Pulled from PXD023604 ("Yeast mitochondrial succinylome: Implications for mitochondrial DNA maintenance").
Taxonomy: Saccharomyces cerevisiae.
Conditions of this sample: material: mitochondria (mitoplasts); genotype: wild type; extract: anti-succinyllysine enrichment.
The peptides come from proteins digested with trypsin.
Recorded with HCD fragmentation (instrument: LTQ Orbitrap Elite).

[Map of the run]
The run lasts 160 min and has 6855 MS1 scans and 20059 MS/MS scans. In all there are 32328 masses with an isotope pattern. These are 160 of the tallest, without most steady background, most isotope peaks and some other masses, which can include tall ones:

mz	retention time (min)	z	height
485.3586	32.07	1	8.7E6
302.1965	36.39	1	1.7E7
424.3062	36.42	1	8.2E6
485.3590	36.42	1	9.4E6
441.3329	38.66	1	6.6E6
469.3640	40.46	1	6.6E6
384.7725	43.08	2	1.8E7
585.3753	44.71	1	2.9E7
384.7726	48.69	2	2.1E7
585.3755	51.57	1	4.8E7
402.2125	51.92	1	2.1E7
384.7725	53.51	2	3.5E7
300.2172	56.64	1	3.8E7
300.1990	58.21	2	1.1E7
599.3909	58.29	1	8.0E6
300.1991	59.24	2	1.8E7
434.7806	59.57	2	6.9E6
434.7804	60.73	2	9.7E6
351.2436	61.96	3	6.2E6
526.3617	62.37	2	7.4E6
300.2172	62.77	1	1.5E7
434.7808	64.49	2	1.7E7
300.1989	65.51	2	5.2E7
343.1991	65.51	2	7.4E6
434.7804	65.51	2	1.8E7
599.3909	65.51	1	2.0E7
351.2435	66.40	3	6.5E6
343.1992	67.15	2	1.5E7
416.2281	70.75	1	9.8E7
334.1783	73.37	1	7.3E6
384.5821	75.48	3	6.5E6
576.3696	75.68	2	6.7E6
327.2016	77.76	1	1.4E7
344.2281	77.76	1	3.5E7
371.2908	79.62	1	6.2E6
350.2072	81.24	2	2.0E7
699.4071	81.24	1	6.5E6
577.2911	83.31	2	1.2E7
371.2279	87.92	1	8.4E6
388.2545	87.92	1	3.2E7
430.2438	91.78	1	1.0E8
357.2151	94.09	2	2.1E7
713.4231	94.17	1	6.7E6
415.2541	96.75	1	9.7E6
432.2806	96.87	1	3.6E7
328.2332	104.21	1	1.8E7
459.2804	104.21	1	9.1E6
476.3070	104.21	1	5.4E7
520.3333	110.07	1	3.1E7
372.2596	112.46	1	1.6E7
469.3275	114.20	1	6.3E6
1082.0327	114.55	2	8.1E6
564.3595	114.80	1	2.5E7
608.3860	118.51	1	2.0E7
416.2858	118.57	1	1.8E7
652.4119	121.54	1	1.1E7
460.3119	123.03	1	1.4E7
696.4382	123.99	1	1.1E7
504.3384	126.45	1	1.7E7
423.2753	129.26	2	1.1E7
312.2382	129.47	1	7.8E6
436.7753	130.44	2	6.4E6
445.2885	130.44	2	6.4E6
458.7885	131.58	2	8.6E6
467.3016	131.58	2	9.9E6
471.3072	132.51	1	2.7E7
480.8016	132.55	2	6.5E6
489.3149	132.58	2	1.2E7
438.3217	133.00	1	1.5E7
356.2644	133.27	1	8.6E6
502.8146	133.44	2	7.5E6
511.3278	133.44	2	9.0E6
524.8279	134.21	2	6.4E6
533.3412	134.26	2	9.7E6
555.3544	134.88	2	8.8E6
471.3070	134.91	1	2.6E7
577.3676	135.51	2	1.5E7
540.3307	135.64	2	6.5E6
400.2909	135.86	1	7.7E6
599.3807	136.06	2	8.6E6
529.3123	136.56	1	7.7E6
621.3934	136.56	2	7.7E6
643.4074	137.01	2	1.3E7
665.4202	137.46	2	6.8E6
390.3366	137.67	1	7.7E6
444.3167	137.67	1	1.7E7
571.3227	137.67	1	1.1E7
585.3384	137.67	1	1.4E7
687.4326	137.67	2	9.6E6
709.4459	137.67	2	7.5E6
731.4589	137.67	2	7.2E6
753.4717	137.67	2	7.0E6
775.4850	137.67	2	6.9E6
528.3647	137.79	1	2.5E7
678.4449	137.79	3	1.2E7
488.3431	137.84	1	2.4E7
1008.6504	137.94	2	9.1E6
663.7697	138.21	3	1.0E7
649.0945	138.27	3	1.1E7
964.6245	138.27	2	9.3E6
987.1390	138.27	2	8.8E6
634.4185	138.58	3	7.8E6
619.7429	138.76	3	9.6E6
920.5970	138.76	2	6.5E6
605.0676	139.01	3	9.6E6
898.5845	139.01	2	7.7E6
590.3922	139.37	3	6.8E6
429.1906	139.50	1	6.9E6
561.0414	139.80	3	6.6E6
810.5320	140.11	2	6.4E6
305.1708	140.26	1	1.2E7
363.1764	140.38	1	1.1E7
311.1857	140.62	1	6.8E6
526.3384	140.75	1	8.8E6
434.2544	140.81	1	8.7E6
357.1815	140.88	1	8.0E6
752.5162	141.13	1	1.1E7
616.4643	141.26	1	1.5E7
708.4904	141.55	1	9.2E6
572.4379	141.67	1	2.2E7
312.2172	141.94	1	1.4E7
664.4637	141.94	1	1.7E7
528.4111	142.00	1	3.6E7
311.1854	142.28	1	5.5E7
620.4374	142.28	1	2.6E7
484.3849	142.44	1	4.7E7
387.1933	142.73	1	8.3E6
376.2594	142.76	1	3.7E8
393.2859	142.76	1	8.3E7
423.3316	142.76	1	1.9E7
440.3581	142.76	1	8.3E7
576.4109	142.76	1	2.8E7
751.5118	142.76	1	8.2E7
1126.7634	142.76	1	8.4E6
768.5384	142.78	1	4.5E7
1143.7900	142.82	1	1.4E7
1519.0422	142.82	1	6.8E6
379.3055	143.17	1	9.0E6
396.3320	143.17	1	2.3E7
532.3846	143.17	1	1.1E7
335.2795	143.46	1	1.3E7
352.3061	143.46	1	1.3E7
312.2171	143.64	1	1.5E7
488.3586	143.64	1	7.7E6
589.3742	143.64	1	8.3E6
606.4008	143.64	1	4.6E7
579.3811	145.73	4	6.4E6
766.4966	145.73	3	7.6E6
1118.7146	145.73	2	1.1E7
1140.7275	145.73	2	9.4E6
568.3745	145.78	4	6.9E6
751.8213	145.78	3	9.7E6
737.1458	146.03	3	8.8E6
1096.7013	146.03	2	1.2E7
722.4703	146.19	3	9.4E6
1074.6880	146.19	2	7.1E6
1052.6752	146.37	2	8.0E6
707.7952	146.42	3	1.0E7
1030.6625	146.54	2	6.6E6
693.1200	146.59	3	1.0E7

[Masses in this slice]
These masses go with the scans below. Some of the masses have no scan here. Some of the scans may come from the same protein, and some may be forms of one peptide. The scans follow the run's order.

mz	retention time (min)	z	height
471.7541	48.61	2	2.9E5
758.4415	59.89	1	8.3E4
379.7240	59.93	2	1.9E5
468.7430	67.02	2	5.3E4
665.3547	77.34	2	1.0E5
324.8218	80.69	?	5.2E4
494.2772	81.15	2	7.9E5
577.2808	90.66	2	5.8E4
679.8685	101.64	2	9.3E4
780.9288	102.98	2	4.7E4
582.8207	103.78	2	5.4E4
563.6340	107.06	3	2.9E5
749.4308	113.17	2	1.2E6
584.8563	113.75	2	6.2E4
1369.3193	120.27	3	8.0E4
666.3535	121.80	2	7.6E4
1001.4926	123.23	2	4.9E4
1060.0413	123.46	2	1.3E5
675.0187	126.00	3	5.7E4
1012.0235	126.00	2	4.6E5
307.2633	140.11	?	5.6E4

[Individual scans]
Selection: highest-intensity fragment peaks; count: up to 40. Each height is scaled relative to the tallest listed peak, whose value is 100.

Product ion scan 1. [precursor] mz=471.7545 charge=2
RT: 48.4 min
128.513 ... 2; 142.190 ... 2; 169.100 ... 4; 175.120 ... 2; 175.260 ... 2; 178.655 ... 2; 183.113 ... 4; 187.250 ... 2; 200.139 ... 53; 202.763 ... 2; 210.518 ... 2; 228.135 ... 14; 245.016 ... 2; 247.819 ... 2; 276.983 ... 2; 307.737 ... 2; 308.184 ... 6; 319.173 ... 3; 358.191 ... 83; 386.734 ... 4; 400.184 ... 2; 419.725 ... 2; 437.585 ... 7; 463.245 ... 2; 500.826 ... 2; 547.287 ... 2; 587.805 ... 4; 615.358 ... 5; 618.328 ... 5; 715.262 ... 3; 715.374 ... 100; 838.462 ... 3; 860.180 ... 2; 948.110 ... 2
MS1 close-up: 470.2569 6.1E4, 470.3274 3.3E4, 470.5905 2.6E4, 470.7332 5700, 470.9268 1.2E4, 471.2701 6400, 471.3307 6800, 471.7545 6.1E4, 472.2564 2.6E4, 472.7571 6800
Interpreted peaks: 175.120 y1 | 200.139 a2 | 228.135 b2 | 319.173 y3 | 358.191 y6^2 | 463.245 parent-NH3^2 | 547.287 y4 | 618.328 y5 | 715.374 y6
Putative peptide: NLPAK[Succinyl]SGR (prob. 90%)

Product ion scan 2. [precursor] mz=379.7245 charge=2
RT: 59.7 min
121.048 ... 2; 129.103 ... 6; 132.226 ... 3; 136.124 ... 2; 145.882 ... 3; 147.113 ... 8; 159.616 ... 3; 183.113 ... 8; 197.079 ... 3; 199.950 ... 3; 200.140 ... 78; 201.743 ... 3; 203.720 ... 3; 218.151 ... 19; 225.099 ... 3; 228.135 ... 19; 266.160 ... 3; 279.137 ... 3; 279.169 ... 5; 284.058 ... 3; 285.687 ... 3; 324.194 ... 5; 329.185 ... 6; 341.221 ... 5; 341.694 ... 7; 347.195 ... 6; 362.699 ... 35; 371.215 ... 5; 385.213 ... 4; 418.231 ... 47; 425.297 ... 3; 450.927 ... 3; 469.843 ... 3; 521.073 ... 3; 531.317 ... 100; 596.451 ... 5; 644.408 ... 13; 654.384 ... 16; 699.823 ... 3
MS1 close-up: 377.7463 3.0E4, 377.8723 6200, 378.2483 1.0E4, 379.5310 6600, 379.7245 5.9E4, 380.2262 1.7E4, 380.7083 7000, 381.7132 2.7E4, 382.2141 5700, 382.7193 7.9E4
Interpreted peaks: 129.103 y1-H2O | 147.113 y1 | 200.140 a2 | 218.151 y2 | 228.135 b2 | 266.160 y5^2 | 324.194 b3-NH3 | 329.185 y3-H2O | 341.221 b3 | 347.195 y3 | 371.215 parent-NH3^2 | 385.213 LAEA internal | 418.231 y4 | 531.317 y5
Putative peptide: NLLAEAK (prob. 95%)

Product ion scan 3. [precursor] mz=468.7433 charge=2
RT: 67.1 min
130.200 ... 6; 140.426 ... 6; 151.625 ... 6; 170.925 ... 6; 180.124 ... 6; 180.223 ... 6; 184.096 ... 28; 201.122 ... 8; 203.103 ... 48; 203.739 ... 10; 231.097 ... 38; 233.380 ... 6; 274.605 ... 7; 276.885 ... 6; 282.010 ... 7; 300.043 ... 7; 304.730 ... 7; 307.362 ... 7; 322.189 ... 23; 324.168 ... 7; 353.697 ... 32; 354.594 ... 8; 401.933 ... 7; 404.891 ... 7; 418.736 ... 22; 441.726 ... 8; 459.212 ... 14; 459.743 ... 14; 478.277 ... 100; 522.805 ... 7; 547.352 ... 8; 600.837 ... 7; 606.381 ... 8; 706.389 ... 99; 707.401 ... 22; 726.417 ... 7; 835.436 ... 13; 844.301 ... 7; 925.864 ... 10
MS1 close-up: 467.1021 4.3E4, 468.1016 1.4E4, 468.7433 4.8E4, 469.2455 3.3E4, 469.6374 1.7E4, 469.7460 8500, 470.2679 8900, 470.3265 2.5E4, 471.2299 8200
Interpreted peaks: 203.103 a2 | 231.097 b2 | 322.189 y2 | 353.697 y5^2 | 459.212 b3 | 459.743 parent-H2O^2 | 478.277 y4 | 706.389 y5 | 835.436 y6
Putative peptide: TEK[Succinyl]GVFR (prob. 90%)

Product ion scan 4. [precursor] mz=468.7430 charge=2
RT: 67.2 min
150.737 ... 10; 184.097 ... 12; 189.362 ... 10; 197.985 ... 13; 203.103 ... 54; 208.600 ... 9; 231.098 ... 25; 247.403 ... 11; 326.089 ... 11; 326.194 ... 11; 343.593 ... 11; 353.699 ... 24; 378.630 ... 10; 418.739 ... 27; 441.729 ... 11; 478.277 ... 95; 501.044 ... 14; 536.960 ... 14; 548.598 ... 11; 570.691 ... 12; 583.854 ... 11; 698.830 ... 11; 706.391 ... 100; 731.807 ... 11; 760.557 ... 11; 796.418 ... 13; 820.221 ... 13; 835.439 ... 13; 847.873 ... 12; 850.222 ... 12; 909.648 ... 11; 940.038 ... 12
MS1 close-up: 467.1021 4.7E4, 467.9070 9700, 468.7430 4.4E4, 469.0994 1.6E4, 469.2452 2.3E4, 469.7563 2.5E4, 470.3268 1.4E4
Same precursor as scan 3 and at about the same time. Recurring here: scan 3's b2, y4, y5, y5^2 and y6.
Interpreted peaks: 203.103 a2 | 231.098 b2 | 353.699 y5^2 | 478.277 y4 | 706.391 y5 | 835.439 y6
Putative peptide: TEK[Succinyl]GVFR (prob. 90%)

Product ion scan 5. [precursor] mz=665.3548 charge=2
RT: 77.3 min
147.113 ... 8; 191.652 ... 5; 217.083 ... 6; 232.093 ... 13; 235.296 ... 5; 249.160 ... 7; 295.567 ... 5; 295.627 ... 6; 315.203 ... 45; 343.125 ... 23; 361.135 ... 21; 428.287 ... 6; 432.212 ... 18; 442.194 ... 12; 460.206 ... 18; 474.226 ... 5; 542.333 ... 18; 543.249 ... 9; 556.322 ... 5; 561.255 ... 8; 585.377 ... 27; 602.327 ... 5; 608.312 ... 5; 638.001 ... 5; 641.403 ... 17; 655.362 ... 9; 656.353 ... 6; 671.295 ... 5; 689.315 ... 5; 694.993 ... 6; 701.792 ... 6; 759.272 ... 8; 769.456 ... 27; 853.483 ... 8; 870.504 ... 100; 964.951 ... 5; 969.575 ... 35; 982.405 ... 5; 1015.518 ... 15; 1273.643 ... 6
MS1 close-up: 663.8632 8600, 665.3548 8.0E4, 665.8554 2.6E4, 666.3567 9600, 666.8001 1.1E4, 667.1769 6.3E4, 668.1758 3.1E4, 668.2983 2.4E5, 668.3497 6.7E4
Interpreted peaks: 147.113 y1 | 217.083 SE internal | 232.093 b3 | 315.203 y3 | 343.125 b4-H2O | 361.135 b4 | 428.287 y4 | 432.212 a5 | 442.194 b5-H2O | 460.206 b5 | 542.333 y5 | 543.249 b6-H2O | 561.255 b6 | 641.403 y6 | 656.353 parent-H2O^2 | 671.295 b7-H2O | 689.315 b7 | 769.456 y7 | 853.483 y8-NH3 | 870.504 y8 | 969.575 y9 | 1015.518 b10
Putative peptide: SGSEVTQVNLPAK (prob. 99%)

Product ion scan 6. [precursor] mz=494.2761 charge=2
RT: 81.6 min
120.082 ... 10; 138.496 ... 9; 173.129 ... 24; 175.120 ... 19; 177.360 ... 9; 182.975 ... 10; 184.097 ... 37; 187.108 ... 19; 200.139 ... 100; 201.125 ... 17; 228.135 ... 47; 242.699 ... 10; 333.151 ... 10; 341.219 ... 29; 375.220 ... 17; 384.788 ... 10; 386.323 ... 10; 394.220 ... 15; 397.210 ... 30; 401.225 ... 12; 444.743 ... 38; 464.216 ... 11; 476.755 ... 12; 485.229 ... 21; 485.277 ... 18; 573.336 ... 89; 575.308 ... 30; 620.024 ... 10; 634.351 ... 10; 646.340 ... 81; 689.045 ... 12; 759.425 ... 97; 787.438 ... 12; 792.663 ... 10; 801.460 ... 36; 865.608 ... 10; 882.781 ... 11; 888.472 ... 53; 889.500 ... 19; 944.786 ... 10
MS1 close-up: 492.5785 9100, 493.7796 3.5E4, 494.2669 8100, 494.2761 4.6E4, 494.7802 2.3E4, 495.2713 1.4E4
Interpreted peaks: none
Putative peptide: unidentified

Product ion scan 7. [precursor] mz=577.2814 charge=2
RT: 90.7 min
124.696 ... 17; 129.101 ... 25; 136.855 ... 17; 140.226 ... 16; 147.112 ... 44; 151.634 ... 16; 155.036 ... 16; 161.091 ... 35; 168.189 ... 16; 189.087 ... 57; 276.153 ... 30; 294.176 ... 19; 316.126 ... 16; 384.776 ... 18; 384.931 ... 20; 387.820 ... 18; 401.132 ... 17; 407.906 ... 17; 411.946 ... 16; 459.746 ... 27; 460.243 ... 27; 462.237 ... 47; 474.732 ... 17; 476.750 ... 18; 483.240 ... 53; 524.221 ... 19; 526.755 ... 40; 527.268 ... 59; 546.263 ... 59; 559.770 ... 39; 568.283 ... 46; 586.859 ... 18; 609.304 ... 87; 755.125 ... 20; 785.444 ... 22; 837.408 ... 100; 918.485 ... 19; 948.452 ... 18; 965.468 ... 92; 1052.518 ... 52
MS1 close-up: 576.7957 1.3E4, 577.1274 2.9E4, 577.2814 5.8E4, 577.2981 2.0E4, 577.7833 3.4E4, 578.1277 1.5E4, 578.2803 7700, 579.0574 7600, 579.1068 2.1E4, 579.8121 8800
Interpreted peaks: 129.101 y1-H2O | 147.112 y1 | 161.091 a2 | 189.087 b2 | 276.153 y2 | 316.126 WE internal | 462.237 y3 | 474.732 y6-NH3^2 | 483.240 y6^2 | 526.755 y7^2 | 568.283 parent-H2O^2 | 609.304 y4 | 837.408 y5 | 948.452 y6-NH3 | 965.468 y6 | 1052.518 y7
Putative peptide: TSQK[Succinyl]FWEK (prob. 99%)

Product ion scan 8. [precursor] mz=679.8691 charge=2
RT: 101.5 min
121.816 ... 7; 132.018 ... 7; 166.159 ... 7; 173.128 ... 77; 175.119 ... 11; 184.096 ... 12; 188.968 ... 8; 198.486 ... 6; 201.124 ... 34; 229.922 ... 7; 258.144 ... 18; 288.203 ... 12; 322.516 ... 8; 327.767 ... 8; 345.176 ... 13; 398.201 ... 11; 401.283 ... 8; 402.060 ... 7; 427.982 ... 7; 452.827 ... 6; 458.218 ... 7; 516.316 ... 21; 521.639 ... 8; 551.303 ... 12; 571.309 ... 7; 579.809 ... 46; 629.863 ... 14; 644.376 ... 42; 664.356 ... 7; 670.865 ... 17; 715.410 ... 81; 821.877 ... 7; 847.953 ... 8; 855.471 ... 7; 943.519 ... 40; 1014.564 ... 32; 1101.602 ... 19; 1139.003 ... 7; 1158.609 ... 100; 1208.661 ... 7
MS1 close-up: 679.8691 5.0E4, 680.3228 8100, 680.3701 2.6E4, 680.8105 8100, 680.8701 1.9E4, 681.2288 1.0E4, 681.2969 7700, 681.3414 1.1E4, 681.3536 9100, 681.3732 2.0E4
Interpreted peaks: 173.128 a2 | 175.119 y1 | 201.124 b2 | 258.144 b3 | 288.203 y2 | 345.176 b4 | 398.201 b5-H2O | 401.283 y3 | 516.316 y4 | 551.303 y9^2 | 579.809 y10^2 | 644.376 y5 | 670.865 parent-H2O^2 | 715.410 y6 | 943.519 y7 | 1014.564 y8 | 1101.602 y9 | 1158.609 y10
Putative peptide: SIGSAK[Succinyl]AQDILR (prob. 90%)

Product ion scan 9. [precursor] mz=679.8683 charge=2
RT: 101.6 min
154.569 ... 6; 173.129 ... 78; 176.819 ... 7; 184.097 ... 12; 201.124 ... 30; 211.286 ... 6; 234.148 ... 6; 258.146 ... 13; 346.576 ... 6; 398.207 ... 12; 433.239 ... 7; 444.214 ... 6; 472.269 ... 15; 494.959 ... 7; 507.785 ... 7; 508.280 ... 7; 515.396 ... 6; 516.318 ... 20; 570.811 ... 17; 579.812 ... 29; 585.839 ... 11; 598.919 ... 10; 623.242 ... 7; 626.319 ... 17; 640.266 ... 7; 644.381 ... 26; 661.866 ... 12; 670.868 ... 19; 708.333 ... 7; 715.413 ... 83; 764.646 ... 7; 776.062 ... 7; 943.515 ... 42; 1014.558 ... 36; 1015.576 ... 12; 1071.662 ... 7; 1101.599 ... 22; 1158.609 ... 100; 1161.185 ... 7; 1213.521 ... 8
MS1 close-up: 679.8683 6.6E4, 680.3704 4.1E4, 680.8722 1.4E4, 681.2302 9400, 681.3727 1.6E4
Same precursor as scan 8 and at about the same time. The peaks in common include scan 8's y4, y5, y6, y7, y8, y9, y10 and y10^2.
Interpreted peaks: 173.129 a2 | 201.124 b2 | 258.146 b3 | 398.207 b5-H2O | 444.214 GSAK[Succinyl] internal | 472.269 y7^2 | 507.785 y8^2 | 516.318 y4 | 570.811 y10-H2O^2 | 579.812 y10^2 | 626.319 b6-H2O | 644.381 y5 | 670.868 parent-H2O^2 | 715.413 y6 | 943.515 y7 | 1014.558 y8 | 1101.599 y9 | 1158.609 y10
Putative peptide: SIGSAK[Succinyl]AQDILR (prob. 90%)

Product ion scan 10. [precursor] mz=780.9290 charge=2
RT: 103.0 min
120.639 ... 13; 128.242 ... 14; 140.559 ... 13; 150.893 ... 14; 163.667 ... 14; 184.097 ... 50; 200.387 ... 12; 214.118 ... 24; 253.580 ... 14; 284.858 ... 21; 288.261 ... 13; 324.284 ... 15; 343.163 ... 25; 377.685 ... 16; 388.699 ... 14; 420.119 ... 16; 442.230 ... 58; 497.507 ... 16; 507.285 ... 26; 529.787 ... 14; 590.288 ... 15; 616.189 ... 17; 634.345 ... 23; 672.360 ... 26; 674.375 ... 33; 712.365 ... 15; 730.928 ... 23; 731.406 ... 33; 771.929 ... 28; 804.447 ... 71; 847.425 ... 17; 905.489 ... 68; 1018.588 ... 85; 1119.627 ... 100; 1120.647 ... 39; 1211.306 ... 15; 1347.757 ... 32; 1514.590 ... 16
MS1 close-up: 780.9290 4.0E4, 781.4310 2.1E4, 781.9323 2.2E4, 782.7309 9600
Interpreted peaks: 214.118 b2 | 343.163 NK[Succinyl] internal | 442.230 b3 | 634.345 y6 | 674.375 y12^2 | 731.406 y13^2 | 771.929 parent-H2O^2 | 804.447 y8 | 905.489 y9 | 1018.588 y10 | 1119.627 y11 | 1347.757 y12
Putative peptide: VNK[Succinyl]TLTGIETSGIK (prob. 99%)

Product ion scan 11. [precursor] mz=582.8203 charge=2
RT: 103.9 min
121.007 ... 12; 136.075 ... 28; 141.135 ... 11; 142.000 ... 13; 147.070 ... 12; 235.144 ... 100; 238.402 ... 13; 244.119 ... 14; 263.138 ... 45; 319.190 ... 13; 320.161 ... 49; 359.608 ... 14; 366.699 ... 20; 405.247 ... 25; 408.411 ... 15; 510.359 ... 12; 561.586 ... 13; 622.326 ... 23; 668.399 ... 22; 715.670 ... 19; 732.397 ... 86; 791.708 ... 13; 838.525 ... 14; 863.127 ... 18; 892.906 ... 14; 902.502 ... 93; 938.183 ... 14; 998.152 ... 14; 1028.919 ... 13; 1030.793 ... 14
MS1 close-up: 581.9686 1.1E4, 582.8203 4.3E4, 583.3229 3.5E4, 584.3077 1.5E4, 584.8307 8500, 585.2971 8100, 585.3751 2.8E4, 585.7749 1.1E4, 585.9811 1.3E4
Interpreted peaks: 136.075 imm Y | 235.144 a2 | 263.138 b2 | 320.161 b3 | 366.699 y5^2 | 668.399 y5-CH4SO | 732.397 y5 | 902.502 y7
Putative peptide: YVGLPK[Succinyl]LM[Oxidation]K (prob. 50%); or YVGLPKLM[Oxidation]K[Succinyl] (prob. 40%)

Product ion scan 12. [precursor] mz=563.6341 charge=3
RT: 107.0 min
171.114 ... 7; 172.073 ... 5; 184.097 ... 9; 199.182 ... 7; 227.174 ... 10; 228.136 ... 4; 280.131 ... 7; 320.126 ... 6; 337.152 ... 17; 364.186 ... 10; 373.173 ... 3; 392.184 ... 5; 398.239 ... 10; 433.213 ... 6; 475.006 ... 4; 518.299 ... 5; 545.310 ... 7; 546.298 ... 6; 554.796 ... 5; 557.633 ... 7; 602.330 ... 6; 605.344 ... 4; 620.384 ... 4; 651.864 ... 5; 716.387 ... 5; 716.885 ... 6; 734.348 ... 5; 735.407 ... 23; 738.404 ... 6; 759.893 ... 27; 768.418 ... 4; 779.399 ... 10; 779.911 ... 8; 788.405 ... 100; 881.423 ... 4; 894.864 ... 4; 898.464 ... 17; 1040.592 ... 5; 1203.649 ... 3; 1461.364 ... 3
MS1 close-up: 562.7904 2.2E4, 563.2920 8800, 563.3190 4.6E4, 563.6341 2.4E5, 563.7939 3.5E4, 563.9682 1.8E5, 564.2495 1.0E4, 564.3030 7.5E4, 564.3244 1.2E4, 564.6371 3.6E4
Interpreted peaks: 171.114 b2 | 228.136 NL internal | 373.173 GSEV internal | 392.184 EVY internal | 557.633 parent-H2O^3 | 602.330 y9^2 | 651.864 y10^2 | 716.387 y11^2 | 716.885 y11^2 isotope | 759.893 y12^2 | 779.399 y13-H2O^2 | 779.911 y13-NH3^2 | 788.405 y13^2 | 1040.592 y8 | 1203.649 y9
Putative peptide: IGSEVYHNLKSLTK[Succinyl] (prob. 50%); or IGSEVYHNLK[Succinyl]SLTK (prob. 35%)

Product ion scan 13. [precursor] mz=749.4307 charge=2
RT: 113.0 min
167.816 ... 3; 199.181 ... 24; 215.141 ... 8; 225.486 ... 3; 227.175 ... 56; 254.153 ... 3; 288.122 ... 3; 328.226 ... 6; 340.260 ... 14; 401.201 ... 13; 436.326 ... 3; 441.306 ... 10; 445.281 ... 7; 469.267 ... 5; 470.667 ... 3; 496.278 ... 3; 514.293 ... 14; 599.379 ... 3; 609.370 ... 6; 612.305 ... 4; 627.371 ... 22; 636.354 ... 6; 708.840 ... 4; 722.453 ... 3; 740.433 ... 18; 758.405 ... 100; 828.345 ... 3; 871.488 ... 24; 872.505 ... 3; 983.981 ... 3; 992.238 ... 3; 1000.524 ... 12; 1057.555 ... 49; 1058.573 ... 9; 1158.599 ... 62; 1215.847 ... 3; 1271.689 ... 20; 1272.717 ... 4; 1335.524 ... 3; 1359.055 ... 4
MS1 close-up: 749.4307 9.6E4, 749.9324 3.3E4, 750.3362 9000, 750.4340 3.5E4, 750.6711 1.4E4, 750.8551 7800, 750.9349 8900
Interpreted peaks: none
Putative peptide: unassigned

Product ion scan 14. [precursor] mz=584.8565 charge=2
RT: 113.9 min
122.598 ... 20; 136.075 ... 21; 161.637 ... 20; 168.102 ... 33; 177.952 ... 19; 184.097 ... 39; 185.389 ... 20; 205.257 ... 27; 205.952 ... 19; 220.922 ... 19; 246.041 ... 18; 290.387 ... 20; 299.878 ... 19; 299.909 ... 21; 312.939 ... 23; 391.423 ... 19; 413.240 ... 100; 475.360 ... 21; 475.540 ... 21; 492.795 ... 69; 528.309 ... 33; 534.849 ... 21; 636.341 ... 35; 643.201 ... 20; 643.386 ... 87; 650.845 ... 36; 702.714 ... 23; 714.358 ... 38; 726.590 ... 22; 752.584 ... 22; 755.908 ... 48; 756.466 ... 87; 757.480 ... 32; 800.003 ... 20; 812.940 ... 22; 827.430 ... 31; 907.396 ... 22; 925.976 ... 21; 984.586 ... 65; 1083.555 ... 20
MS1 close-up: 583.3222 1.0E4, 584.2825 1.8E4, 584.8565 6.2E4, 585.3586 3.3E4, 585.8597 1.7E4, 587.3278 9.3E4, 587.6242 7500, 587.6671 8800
Interpreted peaks: 413.240 b3 | 492.795 y7^2 | 528.309 y8^2 | 643.386 y5 | 756.466 y6 | 984.586 y7
Putative peptide: LAK[Succinyl]LNQLLR (prob. 95%)

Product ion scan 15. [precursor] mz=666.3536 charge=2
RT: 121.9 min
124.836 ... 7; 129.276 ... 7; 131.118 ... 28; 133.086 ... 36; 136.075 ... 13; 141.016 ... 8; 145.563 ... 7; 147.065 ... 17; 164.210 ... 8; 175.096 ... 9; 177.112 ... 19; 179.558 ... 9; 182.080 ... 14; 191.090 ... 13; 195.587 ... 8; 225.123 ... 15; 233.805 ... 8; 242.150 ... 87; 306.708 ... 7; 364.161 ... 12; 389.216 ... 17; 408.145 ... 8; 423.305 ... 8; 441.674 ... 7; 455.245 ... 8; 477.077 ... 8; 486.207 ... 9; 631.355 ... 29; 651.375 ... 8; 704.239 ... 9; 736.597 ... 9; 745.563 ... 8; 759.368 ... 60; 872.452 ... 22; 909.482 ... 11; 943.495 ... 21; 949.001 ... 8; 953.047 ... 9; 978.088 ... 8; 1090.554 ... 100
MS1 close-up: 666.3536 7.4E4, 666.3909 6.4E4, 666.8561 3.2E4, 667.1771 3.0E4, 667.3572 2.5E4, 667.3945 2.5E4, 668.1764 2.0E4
Interpreted peaks: 136.075 imm Y | 182.080 y1 | 225.123 b2-NH3 | 242.150 b2 | 364.161 PHE internal | 389.216 b3 | 759.368 y6 | 872.452 y7 | 943.495 y8 | 1090.554 y9
Putative peptide: LQFALPHETLY (prob. 99%)

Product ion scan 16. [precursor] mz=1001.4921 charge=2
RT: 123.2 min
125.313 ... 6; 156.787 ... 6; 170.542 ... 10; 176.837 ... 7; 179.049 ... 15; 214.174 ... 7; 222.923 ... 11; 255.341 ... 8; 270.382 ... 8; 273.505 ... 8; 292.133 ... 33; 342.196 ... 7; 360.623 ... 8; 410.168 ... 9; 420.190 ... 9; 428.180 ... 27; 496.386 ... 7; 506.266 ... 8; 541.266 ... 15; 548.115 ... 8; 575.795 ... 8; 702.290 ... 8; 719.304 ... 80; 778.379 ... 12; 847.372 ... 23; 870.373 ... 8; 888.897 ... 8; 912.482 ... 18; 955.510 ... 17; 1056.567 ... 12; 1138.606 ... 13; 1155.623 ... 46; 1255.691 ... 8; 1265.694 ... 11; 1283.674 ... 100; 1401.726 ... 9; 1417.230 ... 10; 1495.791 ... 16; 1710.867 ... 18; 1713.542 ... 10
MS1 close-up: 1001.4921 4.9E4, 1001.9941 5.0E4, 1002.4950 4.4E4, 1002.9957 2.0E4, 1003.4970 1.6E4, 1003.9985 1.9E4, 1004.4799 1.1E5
Interpreted peaks: 179.049 y1 | 292.133 y2 | 420.190 y3 | 428.180 QPDS internal | 541.266 PDSQL internal | 702.290 y6-NH3 | 719.304 y6 | 847.372 y7 | 912.482 b17^2 | 955.510 b9 | 1056.567 b10 | 1138.606 b11-NH3 | 1155.623 b11 | 1255.691 a12 | 1283.674 b12 | 1710.867 b16
Putative peptide: KFFISGGFATVQPDSQLC[Carbamidomethyl] (prob. 90%)

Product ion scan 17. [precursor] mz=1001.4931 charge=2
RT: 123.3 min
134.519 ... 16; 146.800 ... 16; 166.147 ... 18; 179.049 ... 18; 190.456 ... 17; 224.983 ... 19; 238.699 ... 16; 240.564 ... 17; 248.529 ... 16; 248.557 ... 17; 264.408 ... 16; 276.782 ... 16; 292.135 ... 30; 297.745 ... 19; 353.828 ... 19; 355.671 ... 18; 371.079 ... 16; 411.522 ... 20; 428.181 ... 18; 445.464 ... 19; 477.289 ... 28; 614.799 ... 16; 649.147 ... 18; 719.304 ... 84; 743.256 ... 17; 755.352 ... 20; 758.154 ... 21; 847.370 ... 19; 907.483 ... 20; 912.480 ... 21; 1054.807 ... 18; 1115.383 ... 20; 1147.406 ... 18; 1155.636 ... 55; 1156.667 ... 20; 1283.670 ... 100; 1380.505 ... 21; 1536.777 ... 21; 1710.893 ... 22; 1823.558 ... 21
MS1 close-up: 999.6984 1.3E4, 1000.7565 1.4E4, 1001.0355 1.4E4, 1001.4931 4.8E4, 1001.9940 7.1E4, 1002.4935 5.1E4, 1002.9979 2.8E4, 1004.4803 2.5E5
The same precursor as scan 16 and at about the same time. Shared peaks include that scan's b11, b12, b16, b17^2, y1, y2, y6 and y7.
Interpreted peaks: 179.049 y1 | 292.135 y2 | 428.181 QPDS internal | 719.304 y6 | 847.370 y7 | 912.480 b17^2 | 1155.636 b11 | 1283.670 b12 | 1710.893 b16
Putative peptide: KFFISGGFATVQPDSQLC[Carbamidomethyl] (prob. 60%)

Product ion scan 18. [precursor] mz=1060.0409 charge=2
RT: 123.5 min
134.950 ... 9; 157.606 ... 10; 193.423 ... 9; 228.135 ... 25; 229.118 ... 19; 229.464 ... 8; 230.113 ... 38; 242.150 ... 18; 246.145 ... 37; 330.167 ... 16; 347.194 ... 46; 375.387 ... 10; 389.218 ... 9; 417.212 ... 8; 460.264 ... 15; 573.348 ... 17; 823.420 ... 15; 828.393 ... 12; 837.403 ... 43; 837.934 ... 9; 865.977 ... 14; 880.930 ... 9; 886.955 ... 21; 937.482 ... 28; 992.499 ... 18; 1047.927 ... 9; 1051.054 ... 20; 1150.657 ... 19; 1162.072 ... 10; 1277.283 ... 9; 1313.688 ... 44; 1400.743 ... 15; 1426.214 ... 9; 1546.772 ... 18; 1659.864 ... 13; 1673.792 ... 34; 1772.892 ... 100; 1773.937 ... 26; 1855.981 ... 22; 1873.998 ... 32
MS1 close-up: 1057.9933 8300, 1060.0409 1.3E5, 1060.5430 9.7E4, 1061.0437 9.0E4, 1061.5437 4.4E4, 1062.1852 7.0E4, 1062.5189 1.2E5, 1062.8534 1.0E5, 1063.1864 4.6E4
Interpreted peaks: 228.135 y2-H2O | 229.118 y2-NH3 | 230.113 TQ internal | 242.150 b2 | 246.145 y2 | 330.167 y3-NH3 | 347.194 y3 | 389.218 b3 | 460.264 b4 | 573.348 b5 | 828.393 b15-H2O^2 | 837.403 b15^2 | 886.955 b16^2 | 937.482 b17^2 | 992.499 b18-H2O^2 | 1051.054 parent-H2O^2 | 1313.688 b11 | 1400.743 b12 | 1673.792 b15 | 1772.892 b16
Putative peptide: LQFALPHETLYSGSEVTQV (prob. 99%)

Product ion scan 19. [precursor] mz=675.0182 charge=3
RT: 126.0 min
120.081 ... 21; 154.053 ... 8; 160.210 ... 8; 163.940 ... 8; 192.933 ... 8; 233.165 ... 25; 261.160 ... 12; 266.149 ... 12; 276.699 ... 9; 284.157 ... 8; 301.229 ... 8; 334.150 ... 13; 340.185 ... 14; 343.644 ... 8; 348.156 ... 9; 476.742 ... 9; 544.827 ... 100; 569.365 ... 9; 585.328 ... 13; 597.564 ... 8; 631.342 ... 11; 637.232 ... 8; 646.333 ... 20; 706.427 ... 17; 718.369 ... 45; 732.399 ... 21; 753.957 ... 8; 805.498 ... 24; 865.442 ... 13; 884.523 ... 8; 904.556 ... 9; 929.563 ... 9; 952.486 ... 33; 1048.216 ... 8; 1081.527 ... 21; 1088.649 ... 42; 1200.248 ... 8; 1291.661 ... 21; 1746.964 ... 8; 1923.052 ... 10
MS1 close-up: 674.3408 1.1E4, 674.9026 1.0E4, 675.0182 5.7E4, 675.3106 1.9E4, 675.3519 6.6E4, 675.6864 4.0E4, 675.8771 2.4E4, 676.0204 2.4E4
Interpreted peaks: 120.081 imm F | 348.156 EAF internal | 476.742 y8^2 | 585.328 b6 | 631.342 y5 | 646.333 y11^2 | 718.369 y6 | 732.399 b7 | 865.442 y7 | 952.486 y8 | 1081.527 y9 | 1291.661 y11
Putative peptide: VTAIEAFPLESFSQENIK (prob. 90%)

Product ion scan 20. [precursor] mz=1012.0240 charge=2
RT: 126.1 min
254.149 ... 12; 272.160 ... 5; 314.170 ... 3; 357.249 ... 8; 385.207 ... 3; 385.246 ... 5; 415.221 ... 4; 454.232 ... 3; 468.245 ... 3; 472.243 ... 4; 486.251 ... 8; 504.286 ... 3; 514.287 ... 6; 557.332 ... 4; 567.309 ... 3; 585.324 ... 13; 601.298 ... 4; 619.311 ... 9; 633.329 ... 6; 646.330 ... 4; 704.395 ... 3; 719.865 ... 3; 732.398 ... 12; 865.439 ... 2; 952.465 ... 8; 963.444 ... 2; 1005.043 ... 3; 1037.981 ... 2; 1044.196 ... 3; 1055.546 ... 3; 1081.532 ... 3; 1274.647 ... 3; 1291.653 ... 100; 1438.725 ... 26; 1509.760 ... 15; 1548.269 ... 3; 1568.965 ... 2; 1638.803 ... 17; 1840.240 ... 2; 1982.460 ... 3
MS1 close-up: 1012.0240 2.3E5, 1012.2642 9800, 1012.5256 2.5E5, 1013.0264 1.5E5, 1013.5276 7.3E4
The same neutral mass as scan 19, at another charge and at about the same time. Shared peaks include that scan's b6, b7, y7, y11 and y11^2.
Interpreted peaks: 254.149 b3-H2O | 272.160 b3 | 314.170 AIE internal | 357.249 a4 | 385.207 AIEA internal | 385.246 b4 | 415.221 TAIE internal | 514.287 b5 | 557.332 a6 | 567.309 b6-H2O | 585.324 b6 | 646.330 y11^2 | 704.395 a7 | 719.865 y12^2 | 732.398 b7 | 865.439 y7 | 1291.653 y11 | 1438.725 y12 | 1509.760 y13 | 1638.803 y14
Putative peptide: VTAIEAFPLESFSQENIK (prob. 90%)

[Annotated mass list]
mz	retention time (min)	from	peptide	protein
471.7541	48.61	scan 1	NLPAK[Succinyl]SGR	ATP16
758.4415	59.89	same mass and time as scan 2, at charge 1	NLLAEAK	ATP16 (or a close relative)
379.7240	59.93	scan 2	NLLAEAK	ATP16 (or a close relative)
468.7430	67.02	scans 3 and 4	TEK[Succinyl]GVFR	ENO1 (or a close relative)
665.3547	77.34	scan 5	SGSEVTQVNLPAK	ATP16
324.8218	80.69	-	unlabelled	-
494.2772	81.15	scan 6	unlabelled	-
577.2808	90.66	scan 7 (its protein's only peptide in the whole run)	TSQK[Succinyl]FWEK	ATP12 (rests on one peptide)
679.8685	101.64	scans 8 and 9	SIGSAK[Succinyl]AQDILR	CIR1
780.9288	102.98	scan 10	VNK[Succinyl]TLTGIETSGIK	CIR1
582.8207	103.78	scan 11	YVGLPK[Succinyl]LM[Oxidation]K (site uncertain)	CIR1
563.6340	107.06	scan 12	IGSEVYHNLKSLTK[Succinyl] (site uncertain)	ENO1 (or a close relative)
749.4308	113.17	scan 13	unlabelled	-
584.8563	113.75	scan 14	LAK[Succinyl]LNQLLR	ENO1 (or a close relative)
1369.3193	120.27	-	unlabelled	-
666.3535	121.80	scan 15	LQFALPHETLY	ATP16
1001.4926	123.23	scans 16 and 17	KFFISGGFATVQPDSQLC[Carbamidomethyl]	ATP16
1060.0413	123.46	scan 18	LQFALPHETLYSGSEVTQV	ATP16
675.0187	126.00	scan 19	VTAIEAFPLESFSQENIK	ATP16
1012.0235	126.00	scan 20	VTAIEAFPLESFSQENIK	ATP16
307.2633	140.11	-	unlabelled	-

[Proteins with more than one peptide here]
- Scans 1, 2, 5, 15, 16, 18, 19 and 20: 7 peptides of ATP synthase subunit delta, mitochondrial (ATP16, Q12165). These scans cover residues 34-60 and 89-131 of its 160 residues. 1 of the peptides could also come from a close relative. Scan 17 may belong here too.
- Scans 3, 4, 12 and 14: 3 peptides of Enolase 1 (ENO1, P00924). These scans cover residues 26-32, 186-199 and 407-415 of its 437 residues. Each could also come from a close relative.
- Scans 8, 9, 10 and 11: 3 peptides of Probable electron transfer flavoprotein subunit beta (CIR1, P42940). These scans cover residues 25-38, 70-81 and 196-204 of its 261 residues.